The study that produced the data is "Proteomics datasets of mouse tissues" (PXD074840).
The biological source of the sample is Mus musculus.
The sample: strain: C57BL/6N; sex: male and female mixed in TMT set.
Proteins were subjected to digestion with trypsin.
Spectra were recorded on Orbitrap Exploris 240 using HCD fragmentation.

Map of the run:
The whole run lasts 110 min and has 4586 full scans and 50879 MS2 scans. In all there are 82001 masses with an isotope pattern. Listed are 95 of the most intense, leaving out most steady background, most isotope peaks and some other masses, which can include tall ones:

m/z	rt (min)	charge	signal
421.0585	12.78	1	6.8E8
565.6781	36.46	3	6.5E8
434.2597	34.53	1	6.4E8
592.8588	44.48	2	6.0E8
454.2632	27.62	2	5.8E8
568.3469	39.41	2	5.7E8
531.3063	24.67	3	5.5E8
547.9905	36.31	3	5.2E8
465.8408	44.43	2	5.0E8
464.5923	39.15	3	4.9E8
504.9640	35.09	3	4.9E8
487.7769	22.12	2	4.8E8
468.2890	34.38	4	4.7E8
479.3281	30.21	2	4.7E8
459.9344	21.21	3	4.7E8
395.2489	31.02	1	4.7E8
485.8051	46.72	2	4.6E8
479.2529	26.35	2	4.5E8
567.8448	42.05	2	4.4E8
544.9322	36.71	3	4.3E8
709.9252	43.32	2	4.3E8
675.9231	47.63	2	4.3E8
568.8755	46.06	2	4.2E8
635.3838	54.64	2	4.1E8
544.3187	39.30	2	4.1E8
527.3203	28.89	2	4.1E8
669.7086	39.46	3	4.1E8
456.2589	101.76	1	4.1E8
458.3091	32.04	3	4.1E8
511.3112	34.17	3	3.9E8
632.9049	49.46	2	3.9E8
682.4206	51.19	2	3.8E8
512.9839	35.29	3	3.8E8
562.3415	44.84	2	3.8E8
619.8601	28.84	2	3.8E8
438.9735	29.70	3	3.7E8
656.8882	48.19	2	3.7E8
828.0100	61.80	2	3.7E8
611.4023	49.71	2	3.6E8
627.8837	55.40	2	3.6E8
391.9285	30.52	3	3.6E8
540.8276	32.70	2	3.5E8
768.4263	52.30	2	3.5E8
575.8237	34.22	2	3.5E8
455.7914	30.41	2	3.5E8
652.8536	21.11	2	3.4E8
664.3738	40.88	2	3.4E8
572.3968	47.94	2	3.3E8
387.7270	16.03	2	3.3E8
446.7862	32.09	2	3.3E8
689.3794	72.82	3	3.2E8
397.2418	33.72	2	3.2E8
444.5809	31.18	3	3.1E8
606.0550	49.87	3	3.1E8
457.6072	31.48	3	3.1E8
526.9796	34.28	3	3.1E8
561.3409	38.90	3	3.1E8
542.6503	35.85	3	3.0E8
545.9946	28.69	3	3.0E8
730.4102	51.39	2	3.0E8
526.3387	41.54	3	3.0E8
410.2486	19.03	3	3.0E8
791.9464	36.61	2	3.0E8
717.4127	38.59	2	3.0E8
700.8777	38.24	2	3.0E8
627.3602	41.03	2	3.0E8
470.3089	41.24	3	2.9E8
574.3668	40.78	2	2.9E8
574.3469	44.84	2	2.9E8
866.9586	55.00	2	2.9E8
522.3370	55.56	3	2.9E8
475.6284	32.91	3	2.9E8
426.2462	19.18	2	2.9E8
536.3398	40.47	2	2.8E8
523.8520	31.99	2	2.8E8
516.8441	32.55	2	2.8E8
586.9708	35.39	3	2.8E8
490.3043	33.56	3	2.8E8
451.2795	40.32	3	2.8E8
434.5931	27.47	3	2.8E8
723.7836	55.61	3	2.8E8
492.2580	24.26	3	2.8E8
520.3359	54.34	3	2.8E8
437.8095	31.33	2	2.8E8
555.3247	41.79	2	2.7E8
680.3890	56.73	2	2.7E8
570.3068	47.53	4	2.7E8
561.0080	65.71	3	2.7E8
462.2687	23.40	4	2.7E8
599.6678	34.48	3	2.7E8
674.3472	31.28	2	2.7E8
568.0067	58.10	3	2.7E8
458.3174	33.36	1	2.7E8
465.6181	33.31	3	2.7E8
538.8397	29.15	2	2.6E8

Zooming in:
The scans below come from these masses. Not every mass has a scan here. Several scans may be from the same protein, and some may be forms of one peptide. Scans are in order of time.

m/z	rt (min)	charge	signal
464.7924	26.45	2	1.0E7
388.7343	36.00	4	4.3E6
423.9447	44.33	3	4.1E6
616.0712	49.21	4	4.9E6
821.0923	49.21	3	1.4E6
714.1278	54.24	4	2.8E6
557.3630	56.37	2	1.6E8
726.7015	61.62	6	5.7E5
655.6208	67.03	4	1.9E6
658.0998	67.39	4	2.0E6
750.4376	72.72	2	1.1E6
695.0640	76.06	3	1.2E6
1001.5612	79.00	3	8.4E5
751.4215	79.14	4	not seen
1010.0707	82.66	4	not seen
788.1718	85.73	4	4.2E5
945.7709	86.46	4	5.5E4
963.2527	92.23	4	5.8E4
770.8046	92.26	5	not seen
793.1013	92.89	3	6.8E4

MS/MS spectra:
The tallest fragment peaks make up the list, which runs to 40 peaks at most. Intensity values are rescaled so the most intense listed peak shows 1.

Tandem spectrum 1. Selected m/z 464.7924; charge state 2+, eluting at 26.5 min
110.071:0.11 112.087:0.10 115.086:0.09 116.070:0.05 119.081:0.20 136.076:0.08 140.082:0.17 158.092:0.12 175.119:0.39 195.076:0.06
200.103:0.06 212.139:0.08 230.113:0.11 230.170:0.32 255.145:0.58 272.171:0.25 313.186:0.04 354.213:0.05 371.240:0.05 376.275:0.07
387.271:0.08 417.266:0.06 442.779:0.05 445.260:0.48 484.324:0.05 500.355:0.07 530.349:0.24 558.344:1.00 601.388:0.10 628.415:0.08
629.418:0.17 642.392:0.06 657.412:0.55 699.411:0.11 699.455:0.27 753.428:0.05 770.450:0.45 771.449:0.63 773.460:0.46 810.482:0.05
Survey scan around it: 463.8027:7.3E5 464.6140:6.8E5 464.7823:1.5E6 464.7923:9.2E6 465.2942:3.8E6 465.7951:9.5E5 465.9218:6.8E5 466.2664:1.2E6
Peaks accounted for: 175.119 is y1, 272.171 is y2, 371.240 is y3, 484.324 is y4, 642.392 is y6, 445.260 is b3, 558.344 is b4, 657.412 is b5, 158.092 is y1-NH3, 255.145 is y2-NH3, 354.213 is y3-NH3, 313.186 is y6-NH3^2, 417.266 is a3, 530.349 is a4, 629.418 is a5, 112.087 is imm(R-NH3), 230.170 is intact tag
Best hit: (tmt)-GGTIVPR
Reliability: 99%

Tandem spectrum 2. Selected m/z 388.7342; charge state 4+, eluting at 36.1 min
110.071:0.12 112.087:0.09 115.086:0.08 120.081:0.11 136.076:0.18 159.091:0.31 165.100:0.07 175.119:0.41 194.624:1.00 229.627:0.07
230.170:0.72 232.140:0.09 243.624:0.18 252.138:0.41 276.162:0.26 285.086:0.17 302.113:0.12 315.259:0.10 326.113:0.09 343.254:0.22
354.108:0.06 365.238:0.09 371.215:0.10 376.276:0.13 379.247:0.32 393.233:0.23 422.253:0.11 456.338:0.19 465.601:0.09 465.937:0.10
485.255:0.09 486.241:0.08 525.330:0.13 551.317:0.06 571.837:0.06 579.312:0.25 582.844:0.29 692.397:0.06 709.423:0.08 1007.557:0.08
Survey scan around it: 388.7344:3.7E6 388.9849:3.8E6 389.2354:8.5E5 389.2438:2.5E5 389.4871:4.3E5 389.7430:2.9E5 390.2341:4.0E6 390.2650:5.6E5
Peaks accounted for: 175.119 is y1, 194.624 is y3^2, 252.138 is y4^2, 393.233 is b1, 579.312 is b2, 692.397 is b3, 525.330 is b4^2, 582.844 is b5^2, 371.215 is y3-NH3, 485.255 is y4-H2O, 486.241 is y4-NH3, 243.624 is y4-NH3^2, 422.253 is y5-NH3^2, 571.837 is y7-NH3^2, 365.238 is a1, 551.317 is a2, 112.087 is imm(R-NH3), 136.076 is imm(Y), 159.091 is imm(W), 230.170 is intact tag
Best hit: (tmt)-YWLK(tmt)N(deam)GRR
Reliability: 99%

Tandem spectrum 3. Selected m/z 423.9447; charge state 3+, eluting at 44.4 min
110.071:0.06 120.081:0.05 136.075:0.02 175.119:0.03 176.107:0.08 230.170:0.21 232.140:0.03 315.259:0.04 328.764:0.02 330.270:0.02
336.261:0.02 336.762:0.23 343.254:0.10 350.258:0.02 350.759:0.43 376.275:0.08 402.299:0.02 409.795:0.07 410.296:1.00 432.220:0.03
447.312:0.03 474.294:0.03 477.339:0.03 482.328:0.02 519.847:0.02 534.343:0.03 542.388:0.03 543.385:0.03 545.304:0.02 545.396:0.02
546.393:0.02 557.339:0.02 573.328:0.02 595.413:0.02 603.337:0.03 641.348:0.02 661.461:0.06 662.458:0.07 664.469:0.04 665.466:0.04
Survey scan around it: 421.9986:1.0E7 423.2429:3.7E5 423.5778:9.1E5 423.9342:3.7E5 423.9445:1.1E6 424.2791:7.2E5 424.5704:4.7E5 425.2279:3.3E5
Peaks accounted for: 175.119 is y1, 232.140 is y2, 432.220 is y4, 545.304 is y5, 519.847 is b7^2, 482.328 is b2-NH3, 595.413 is b3-NH3, 230.170 is intact tag
Best hit: (tmt)-RIILLAEGR
Reliability: 90%

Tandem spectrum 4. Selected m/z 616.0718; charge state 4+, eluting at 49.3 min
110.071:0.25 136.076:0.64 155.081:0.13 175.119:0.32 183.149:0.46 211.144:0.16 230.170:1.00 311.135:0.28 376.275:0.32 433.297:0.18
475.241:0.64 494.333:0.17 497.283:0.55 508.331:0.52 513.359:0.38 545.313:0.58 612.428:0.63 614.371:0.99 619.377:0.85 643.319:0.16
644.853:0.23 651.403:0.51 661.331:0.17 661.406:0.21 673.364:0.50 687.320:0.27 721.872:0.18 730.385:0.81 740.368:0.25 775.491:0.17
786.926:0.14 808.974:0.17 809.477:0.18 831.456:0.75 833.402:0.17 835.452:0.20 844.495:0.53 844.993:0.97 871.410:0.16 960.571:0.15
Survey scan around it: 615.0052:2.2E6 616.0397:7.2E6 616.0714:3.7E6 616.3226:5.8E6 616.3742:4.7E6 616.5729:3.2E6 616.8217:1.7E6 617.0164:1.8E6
Peaks accounted for: 175.119 is y1, 475.241 is y3, 687.320 is y5, 644.853 is y8^2, 673.364 is y9^2, 730.385 is y10^2, 786.926 is y11^2, 835.452 is y12^2, 661.331 is b6, 721.872 is y10-NH3^2, 311.135 is b3-NH3, 643.319 is b6-H2O, 871.410 is b8-H2O, 110.071 is imm(H), 136.076 is imm(Y), 230.170 is intact tag
Best hit: QAQYLGMPINGPFK(tmt)PDHYR
Reliability: 99%

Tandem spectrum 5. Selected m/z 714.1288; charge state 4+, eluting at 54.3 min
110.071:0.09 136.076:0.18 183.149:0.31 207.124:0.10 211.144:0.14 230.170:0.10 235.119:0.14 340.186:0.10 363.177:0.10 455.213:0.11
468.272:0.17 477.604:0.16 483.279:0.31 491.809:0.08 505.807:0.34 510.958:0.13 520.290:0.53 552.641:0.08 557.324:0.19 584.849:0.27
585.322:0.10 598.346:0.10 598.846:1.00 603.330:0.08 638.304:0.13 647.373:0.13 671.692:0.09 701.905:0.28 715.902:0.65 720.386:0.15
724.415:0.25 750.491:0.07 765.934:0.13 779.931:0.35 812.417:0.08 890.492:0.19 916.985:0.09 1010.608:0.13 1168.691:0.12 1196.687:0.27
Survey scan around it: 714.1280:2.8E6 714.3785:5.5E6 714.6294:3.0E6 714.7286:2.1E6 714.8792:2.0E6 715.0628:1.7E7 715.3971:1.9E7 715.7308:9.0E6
Peaks accounted for: 638.304 is y4, 916.985 is y13^2, 557.324 is b3, 720.386 is b4, 890.492 is b6, 110.071 is imm(H), 136.076 is imm(Y), 230.170 is intact tag
Best hit: (tmt)-QAQYLGMPINGPFK(tmt)PDHYRY
Reliability: 90%

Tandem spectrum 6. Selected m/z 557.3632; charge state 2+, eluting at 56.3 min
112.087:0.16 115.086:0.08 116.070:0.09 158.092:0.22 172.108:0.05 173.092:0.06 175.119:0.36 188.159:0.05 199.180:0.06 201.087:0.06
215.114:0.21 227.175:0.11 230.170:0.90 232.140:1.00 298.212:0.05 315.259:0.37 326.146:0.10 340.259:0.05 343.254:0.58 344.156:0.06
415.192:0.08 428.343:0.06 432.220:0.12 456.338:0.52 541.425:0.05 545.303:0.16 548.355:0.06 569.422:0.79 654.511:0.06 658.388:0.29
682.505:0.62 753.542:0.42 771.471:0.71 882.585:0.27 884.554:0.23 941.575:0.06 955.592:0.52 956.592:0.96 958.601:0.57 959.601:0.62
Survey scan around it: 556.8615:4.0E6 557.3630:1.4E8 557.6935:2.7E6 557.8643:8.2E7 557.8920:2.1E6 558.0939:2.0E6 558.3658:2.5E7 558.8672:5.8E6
Compared with scan 3, the neutral mass is about 156.10 Da lighter. Shared peaks include that scan's y1, y2, y4 and y5.
Peaks accounted for: 175.119 is y1, 232.140 is y2, 432.220 is y4, 545.303 is y5, 658.388 is y6, 771.471 is y7, 343.254 is b1, 456.338 is b2, 569.422 is b3, 682.505 is b4, 753.542 is b5, 882.585 is b6, 158.092 is y1-NH3, 215.114 is y2-NH3, 344.156 is y3-NH3, 415.192 is y4-NH3, 315.259 is a1, 428.343 is a2, 541.425 is a3, 654.511 is a4, 548.355 is prec-H2O^2, 173.092 is int AE-CO, 199.180 is int IL-CO, 201.087 is int AE, 227.175 is int IL, 298.212 is int LLA, 340.259 is int ILL, 112.087 is imm(R-NH3), 230.170 is intact tag
Best hit: (tmt)-IILLAEGR
Reliability: 99%

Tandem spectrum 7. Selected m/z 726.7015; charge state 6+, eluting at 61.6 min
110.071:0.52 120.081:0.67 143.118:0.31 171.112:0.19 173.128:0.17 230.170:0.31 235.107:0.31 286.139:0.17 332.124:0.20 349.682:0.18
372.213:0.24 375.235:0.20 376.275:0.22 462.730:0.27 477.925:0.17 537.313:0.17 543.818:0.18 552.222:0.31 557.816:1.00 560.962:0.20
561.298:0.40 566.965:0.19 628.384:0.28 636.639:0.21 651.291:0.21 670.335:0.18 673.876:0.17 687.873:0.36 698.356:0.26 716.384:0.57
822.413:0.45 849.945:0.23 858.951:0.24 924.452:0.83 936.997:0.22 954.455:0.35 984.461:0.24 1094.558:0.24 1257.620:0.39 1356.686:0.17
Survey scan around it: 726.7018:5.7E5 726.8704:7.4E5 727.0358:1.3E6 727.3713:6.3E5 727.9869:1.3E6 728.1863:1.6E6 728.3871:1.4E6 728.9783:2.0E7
Peaks accounted for: 375.235 is y3, 561.298 is y5, 698.356 is y6, 349.682 is y6^2, 924.452 is y8, 462.730 is y8^2, 1094.558 is y10, 1257.620 is y11, 1356.686 is y12, 954.455 is y17^2, 636.639 is y17^3, 670.335 is b4, 557.816 is b6^2, 372.213 is b6^3, 687.873 is b8^2, 716.384 is b9^2, 477.925 is b9^3, 858.951 is b12^2, 936.997 is b14^2, 849.945 is b12-H2O^2, 143.118 is int GL-CO, 171.112 is int GL, 235.107 is int FS, 286.139 is int PTS, 552.222 is int PGMEH, 651.291 is int PGMEHV, 110.071 is imm(H), 120.081 is imm(F), 230.170 is intact tag
Best hit: (tmt)-THSDSK(tmt)PYGPTSVGLDFSLPGMEHVYGIPEHADSLR
Reliability: 90%

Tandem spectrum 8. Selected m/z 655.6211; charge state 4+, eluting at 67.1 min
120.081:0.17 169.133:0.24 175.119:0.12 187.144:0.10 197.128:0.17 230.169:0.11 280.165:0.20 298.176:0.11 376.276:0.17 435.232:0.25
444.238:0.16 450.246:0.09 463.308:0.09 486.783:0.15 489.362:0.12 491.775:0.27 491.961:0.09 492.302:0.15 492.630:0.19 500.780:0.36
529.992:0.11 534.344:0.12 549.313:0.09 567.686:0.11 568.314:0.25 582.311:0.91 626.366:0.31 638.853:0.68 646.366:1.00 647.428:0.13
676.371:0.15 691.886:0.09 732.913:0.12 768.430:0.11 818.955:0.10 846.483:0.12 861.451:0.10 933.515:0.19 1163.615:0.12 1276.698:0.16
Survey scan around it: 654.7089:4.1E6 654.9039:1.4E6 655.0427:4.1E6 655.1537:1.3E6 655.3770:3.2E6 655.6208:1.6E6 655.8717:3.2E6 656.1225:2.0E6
Peaks accounted for: 175.119 is y1, 450.246 is y3, 549.313 is y4, 646.366 is y5, 846.483 is y7, 933.515 is y8, 444.238 is b6^2, 500.780 is b7^2, 1163.615 is b8, 582.311 is b8^2, 1276.698 is b9, 638.853 is b9^2, 435.232 is b6-H2O^2, 491.775 is b7-H2O^2, 169.133 is int PV-CO, 197.128 is int PV, 280.165 is int PVT-H2O, 298.176 is int PVT, 120.081 is imm(F), 230.169 is intact tag
Best hit: (tmt)-HHGPQTLYLPVTLSSIPVFQR
Reliability: 99%

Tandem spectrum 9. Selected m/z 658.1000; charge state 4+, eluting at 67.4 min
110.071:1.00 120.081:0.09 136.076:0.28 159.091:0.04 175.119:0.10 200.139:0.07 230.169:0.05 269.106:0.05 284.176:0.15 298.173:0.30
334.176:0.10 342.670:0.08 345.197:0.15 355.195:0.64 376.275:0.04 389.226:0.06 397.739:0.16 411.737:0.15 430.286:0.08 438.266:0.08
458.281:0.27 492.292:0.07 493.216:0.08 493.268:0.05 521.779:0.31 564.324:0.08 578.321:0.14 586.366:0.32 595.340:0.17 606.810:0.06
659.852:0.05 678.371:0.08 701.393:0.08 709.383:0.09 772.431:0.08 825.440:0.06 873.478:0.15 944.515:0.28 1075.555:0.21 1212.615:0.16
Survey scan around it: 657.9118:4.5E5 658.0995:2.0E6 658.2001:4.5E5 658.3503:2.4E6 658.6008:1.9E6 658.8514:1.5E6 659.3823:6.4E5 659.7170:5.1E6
Peaks accounted for: 175.119 is y1, 586.366 is y5, 701.393 is y6, 772.431 is y7, 873.478 is y8, 944.515 is y9, 1075.555 is y10, 1212.615 is y11, 606.810 is y11^2, 345.197 is b1, 458.281 is b2, 595.340 is b3, 298.173 is b3^2, 709.383 is b4, 355.195 is b4^2, 411.737 is b5^2, 493.268 is b6^2, 521.779 is b7^2, 578.321 is b8^2, 659.852 is b9^2, 430.286 is a2, 269.106 is int HM, 334.176 is int IYG, 110.071 is imm(H), 136.076 is imm(Y), 230.169 is intact tag
Best hit: (tmt)-DIHNIYGLYVHMATADGLIQR
Reliability: 99%

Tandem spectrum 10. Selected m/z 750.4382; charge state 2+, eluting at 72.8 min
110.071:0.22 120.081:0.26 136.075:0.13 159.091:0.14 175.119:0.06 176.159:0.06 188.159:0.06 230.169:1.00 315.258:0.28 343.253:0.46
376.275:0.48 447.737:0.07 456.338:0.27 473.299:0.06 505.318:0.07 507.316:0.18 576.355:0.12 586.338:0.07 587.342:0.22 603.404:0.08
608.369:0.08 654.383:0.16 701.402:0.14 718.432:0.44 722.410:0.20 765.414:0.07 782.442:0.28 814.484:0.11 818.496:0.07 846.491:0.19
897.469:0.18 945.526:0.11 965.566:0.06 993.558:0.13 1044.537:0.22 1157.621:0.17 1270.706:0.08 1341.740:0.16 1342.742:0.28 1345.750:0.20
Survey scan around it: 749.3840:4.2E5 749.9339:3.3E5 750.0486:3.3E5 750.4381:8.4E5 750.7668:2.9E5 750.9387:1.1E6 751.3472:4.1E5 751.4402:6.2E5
Peaks accounted for: 376.275 is y1, 507.316 is y2, 654.383 is y3, 782.442 is y4, 897.469 is y5, 1044.537 is y6, 1157.621 is y7, 343.253 is b1, 456.338 is b2, 603.404 is b3, 718.432 is b4, 846.491 is b5, 993.558 is b6, 765.414 is y4-NH3, 315.258 is a1, 818.496 is a5, 965.566 is a6, 120.081 is imm(F), 230.169 is intact tag
Best hit: (tmt)-LLFDQFMK(tmt)
Reliability: 99%

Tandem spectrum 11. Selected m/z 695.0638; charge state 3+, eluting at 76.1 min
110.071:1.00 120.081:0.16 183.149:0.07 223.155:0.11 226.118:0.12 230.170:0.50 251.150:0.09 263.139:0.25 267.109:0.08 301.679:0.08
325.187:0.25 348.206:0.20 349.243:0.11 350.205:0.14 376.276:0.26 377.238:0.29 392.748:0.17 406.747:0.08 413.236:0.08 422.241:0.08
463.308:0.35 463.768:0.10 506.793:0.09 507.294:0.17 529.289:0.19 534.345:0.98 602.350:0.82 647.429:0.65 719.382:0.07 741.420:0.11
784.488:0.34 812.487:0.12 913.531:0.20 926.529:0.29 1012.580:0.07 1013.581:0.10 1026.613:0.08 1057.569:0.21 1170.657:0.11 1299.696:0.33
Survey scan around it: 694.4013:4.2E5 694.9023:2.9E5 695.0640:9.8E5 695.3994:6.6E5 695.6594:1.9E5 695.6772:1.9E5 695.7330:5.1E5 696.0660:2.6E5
Peaks accounted for: 376.276 is y1, 463.308 is y2, 534.345 is y3, 647.429 is y4, 784.488 is y5, 392.748 is y5^2, 913.531 is y6, 1026.613 is y7, 741.420 is y11^2, 377.238 is b1, 602.350 is b3, 812.487 is b5, 926.529 is b6, 1057.569 is b7, 1170.657 is b8, 1299.696 is b9, 223.155 is y2-H2O^2, 349.243 is a1, 226.118 is int PQ, 251.150 is int HL, 267.109 is int EH, 325.187 is int PLN, 110.071 is imm(H), 120.081 is imm(F), 230.170 is intact tag
Best hit: (tmt)-FPQPLNMLEHLASK(tmt)
Reliability: 99%

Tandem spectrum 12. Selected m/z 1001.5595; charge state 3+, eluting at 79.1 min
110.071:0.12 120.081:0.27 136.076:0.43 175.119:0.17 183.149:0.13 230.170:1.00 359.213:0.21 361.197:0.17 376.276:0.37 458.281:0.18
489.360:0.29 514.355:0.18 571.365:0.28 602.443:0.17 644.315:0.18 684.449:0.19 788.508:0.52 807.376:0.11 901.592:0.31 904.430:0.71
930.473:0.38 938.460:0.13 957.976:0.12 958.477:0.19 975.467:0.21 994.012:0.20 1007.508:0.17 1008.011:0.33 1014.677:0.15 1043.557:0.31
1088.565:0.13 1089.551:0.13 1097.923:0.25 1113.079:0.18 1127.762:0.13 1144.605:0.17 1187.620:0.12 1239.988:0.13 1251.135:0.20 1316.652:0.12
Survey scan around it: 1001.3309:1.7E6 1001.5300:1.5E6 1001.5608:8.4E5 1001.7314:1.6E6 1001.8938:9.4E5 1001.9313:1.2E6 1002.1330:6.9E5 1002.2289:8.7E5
Peaks accounted for: 376.276 is y1, 489.360 is y2, 602.443 is y3, 788.508 is y5, 901.592 is y6, 1014.677 is y7, 1127.762 is y8, 930.473 is b7, 1043.557 is b8, 1144.605 is b9, 1316.652 is b11, 230.170 is intact tag
Best hit: (tmt)-VATAQDDITGDGTTSNVLIIGELLK(tmt)
Reliability: 90%

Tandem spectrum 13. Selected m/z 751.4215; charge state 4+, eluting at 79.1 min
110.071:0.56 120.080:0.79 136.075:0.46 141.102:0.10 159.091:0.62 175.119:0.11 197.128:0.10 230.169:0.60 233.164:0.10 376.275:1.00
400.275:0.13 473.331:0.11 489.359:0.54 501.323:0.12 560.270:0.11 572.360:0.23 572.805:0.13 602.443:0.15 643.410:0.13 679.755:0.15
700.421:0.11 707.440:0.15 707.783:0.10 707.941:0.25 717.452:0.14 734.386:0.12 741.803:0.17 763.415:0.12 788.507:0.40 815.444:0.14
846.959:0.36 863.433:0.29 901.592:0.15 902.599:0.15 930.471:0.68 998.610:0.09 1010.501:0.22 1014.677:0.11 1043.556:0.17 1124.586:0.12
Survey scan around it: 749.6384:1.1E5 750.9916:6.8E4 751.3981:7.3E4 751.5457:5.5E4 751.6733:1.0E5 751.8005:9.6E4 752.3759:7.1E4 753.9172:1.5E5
The same neutral mass as scan 12, in a different charge state and at about the same time. Shared peaks include that scan's b7, b8, y1, y2, y3, y5, y6 and y7.
Peaks accounted for: 376.275 is y1, 489.359 is y2, 602.443 is y3, 788.507 is y5, 901.592 is y6, 1014.677 is y7, 400.275 is b2, 501.323 is b3, 572.360 is b4, 700.421 is b5, 815.444 is b6, 930.471 is b7, 1043.556 is b8, 473.331 is a3, 230.169 is intact tag, 902.599 is y6 isotope
Best hit: (tmt)-VATAQDDITGDGTTSNVLIIGELLK(tmt)
Reliability: 99%

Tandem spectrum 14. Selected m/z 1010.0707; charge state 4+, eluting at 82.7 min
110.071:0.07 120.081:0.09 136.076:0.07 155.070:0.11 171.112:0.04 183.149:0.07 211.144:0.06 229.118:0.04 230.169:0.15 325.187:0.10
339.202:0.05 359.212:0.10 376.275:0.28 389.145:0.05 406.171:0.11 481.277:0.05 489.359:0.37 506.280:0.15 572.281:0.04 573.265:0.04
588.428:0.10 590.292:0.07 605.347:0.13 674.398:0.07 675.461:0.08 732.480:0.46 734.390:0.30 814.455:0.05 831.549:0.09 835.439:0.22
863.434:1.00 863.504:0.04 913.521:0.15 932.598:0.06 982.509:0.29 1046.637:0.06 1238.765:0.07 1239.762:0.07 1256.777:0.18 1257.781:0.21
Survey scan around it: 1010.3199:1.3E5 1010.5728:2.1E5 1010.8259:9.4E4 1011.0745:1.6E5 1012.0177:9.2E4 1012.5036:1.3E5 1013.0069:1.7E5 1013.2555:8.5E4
Peaks accounted for: 376.275 is y1, 489.359 is y2, 588.428 is y3, 675.461 is y4, 732.480 is y5, 831.549 is y6, 932.598 is y7, 1046.637 is y8, 1256.777 is y10, 406.171 is b4, 590.292 is b6, 1238.765 is y10-H2O, 389.145 is b4-NH3, 572.281 is b6-H2O, 573.265 is b6-NH3, 325.187 is int PLN, 339.202 is int PLQ, 674.398 is int PLQVHV, 110.071 is imm(H), 120.081 is imm(F), 230.169 is intact tag, 1239.762 is y10-H2O isotope, 1257.781 is y10 isotope
Best hit: NSFGLAPAAPLQVHVPLSPNQTVEISLPLNTVGSVLK(tmt)
Reliability: 90%

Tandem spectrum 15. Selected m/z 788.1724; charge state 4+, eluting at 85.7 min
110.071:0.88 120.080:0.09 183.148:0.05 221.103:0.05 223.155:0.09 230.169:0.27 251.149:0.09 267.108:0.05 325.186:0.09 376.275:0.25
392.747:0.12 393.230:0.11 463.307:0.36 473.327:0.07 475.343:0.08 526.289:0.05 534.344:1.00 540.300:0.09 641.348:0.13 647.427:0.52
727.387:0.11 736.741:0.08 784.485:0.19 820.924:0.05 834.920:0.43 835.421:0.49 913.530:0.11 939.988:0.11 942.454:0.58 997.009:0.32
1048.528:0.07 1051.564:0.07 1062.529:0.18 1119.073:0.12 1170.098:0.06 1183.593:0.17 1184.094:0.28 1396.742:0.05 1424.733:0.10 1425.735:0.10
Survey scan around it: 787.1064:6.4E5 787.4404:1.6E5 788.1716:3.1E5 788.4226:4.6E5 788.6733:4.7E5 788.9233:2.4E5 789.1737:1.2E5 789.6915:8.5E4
Compared with scan 11, the neutral mass is about 1066.49 Da heavier. The peaks in common include scan 11's y1, y2, y3, y4, y5, y5^2 and y6.
Peaks accounted for: 376.275 is y1, 463.307 is y2, 534.344 is y3, 647.427 is y4, 784.485 is y5, 392.747 is y5^2, 913.530 is y6, 736.741 is y17^3, 393.230 is b1, 540.300 is b2, 641.348 is b3, 942.454 is b5, 834.920 is b11^2, 939.988 is b13^2, 997.009 is b14^2, 1062.529 is b15^2, 1119.073 is b16^2, 1183.593 is b17^2, 223.155 is y2-H2O^2, 251.149 is int HL, 267.108 is int EH, 325.186 is int PLN, 727.387 is int PTRFPQ, 110.071 is imm(H), 120.080 is imm(F), 230.169 is intact tag, 835.421 is b11^2 isotope, 1184.094 is b17^2 isotope
Best hit: (tmt)-YFTWDPTRFPQPLNMLEHLASK(tmt)
Reliability: 99%

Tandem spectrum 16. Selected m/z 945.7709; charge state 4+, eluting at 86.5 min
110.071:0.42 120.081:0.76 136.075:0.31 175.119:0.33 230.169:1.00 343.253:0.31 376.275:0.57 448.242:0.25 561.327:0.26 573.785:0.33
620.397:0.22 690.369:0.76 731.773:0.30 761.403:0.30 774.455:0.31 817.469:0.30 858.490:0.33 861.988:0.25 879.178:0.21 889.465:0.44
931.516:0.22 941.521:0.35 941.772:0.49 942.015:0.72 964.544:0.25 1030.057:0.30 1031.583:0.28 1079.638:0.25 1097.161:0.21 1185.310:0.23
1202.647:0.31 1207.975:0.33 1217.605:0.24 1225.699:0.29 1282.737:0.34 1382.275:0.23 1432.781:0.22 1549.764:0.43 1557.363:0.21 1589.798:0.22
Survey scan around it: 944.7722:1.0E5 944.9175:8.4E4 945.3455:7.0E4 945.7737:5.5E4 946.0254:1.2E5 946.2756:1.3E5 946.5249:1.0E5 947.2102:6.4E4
Peaks accounted for: 175.119 is y1, 1079.638 is y7, 774.455 is y16^3, 1225.699 is y17^2, 817.469 is y17^3, 1382.275 is y20^2, 964.544 is y21^3, 448.242 is b2, 561.327 is b3, 690.369 is b4, 761.403 is b5, 889.465 is b6, 1217.605 is b9, 1030.057 is b14^2, 1202.647 is b26^3, 941.521 is prec-NH3^4, 136.075 is imm(Y), 230.169 is intact tag, 941.772 is prec-NH3^4 isotope, 942.015 is prec-NH3^4 2nd isotope
Best hit: (tmt)-SMLEAQQEALEELK(tmt)LESAELYAEAIK(tmt)R
Reliability: 99%

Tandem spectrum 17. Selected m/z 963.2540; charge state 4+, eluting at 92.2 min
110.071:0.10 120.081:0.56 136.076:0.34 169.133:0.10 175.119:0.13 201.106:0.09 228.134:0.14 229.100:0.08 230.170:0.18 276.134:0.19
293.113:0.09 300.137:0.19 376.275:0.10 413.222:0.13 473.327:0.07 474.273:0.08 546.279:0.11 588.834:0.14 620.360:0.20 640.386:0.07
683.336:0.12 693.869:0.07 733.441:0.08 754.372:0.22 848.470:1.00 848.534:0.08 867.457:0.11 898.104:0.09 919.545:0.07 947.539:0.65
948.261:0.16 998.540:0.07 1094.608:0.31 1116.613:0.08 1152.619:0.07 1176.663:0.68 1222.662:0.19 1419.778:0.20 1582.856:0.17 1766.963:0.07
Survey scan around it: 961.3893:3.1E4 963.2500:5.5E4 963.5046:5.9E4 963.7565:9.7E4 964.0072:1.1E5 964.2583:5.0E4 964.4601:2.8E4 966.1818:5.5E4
Peaks accounted for: 175.119 is y1, 546.279 is y4, 683.336 is y5, 754.372 is y6, 867.457 is y7, 1176.663 is y10, 588.834 is y10^2, 1419.778 is y13, 1582.856 is y14, 1766.963 is y16, 620.360 is b3, 733.441 is b4, 848.470 is b5, 947.539 is b6, 1094.608 is b7, 1222.662 is b8, 919.545 is a6, 201.106 is int PM-CO, 228.134 is int NL, 229.100 is int PM, 276.134 is int FQ, 293.113 is int YE, 300.137 is int PMA, 413.222 is int PMAL, 110.071 is imm(H), 120.081 is imm(F), 136.076 is imm(Y), 230.170 is intact tag
Best hit: (tmt)-LYNLDVFQYELNNPMALYGSVPVLLAHSFHR
Reliability: 99%

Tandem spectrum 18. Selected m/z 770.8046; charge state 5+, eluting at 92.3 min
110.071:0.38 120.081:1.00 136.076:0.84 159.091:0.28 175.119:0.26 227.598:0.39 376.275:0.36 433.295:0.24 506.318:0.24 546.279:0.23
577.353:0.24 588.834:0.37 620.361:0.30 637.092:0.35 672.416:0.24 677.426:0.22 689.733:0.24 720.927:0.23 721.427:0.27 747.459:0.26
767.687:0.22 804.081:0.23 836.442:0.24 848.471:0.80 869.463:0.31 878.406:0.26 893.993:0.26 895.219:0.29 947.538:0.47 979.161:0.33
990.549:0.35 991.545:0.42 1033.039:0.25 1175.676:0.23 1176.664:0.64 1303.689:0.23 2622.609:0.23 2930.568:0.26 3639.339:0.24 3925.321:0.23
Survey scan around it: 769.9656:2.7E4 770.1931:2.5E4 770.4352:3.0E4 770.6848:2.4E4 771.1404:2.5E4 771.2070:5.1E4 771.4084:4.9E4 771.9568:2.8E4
Same neutral mass as scan 17, in a different charge state and at about the same time. Shared peaks include scan 17's b3, b5, b6, y1, y4, y10 and y10^2.
Peaks accounted for: 175.119 is y1, 546.279 is y4, 1176.664 is y10, 588.834 is y10^2, 506.318 is b2, 620.361 is b3, 848.471 is b5, 947.538 is b6, 110.071 is imm(H), 120.081 is imm(F), 136.076 is imm(Y)
Best hit: (tmt)-LYNLDVFQYELNNPMALYGSVPVLLAHSFHR
Reliability: 60%
Other possibilities: anything else [40%]

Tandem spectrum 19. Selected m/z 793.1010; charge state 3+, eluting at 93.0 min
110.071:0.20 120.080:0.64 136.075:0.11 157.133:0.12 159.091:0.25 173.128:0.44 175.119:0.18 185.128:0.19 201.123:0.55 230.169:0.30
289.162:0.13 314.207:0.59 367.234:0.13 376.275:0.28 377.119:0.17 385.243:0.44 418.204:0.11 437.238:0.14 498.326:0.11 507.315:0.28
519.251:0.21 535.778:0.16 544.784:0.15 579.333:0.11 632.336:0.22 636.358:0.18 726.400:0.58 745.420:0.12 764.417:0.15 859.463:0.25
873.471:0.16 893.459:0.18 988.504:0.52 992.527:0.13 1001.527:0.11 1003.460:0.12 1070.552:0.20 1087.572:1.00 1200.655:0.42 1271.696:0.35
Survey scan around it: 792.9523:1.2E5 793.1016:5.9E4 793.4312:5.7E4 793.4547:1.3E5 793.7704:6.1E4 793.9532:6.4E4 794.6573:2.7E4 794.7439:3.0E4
Peaks accounted for: 376.275 is y1, 507.315 is y2, 636.358 is y3, 764.417 is y4, 893.459 is y5, 992.527 is y6, 579.333 is b3, 726.400 is b4, 873.471 is b5, 1001.527 is b6, 1070.552 is b7-H2O, 385.243 is int SLAI, 120.080 is imm(F), 136.075 is imm(Y), 230.169 is intact tag
Best hit: (tmt)-YSVFFQSLAIVEQEMK(tmt)
Reliability: 99%

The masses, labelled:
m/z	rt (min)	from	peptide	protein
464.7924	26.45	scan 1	(tmt)-GGTIVPR	Ganab
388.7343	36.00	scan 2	(tmt)-YWLK(tmt)N(deam)GRR	Ahcy
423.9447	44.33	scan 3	(tmt)-RIILLAEGR	Ahcy
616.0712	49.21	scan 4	QAQYLGMPINGPFK(tmt)PDHYR	Ahcy
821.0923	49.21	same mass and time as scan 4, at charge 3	QAQYLGMPINGPFK(tmt)PDHYR	Ahcy
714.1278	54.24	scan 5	(tmt)-QAQYLGMPINGPFK(tmt)PDHYRY	Ahcy
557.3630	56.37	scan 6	(tmt)-IILLAEGR	Ahcy
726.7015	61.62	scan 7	(tmt)-THSDSK(tmt)PYGPTSVGLDFSLPGMEHVYGIPEHADSLR	Ganab
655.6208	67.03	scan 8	(tmt)-HHGPQTLYLPVTLSSIPVFQR	Ganab
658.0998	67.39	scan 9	(tmt)-DIHNIYGLYVHMATADGLIQR	Ganab
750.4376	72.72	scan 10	(tmt)-LLFDQFMK(tmt)	Them4
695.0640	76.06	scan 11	(tmt)-FPQPLNMLEHLASK(tmt)	Ganab
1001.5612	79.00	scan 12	(tmt)-VATAQDDITGDGTTSNVLIIGELLK(tmt)	Cct6a
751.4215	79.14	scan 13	(tmt)-VATAQDDITGDGTTSNVLIIGELLK(tmt)	Cct6a
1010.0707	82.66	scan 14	NSFGLAPAAPLQVHVPLSPNQTVEISLPLNTVGSVLK(tmt)	Ap1b1
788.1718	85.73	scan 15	(tmt)-YFTWDPTRFPQPLNMLEHLASK(tmt)	Ganab
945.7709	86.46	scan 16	(tmt)-SMLEAQQEALEELK(tmt)LESAELYAEAIK(tmt)R	Mrpl40
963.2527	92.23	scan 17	(tmt)-LYNLDVFQYELNNPMALYGSVPVLLAHSFHR	Ganab
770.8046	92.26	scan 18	(tmt)-LYNLDVFQYELNNPMALYGSVPVLLAHSFHR (uncertain)	Ganab, if the peptide is right
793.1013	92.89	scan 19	(tmt)-YSVFFQSLAIVEQEMK(tmt)	Psmd6

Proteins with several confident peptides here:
- Scans 1, 7, 8, 9, 11, 15 and 17: 7 peptides of Neutral alpha-glucosidase AB (Ganab, Q8BHN3). These scans cover residues 232-267, 279-309, 438-459, 570-590 and 785-812 of its 944 residues. Scan 18 may belong here too.
- Scans 2, 3, 4, 5 and 6: 5 peptides of Adenosylhomocysteinase (Ahcy, P50247). These scans cover residues 328-343 and 413-432 of its 432 residues.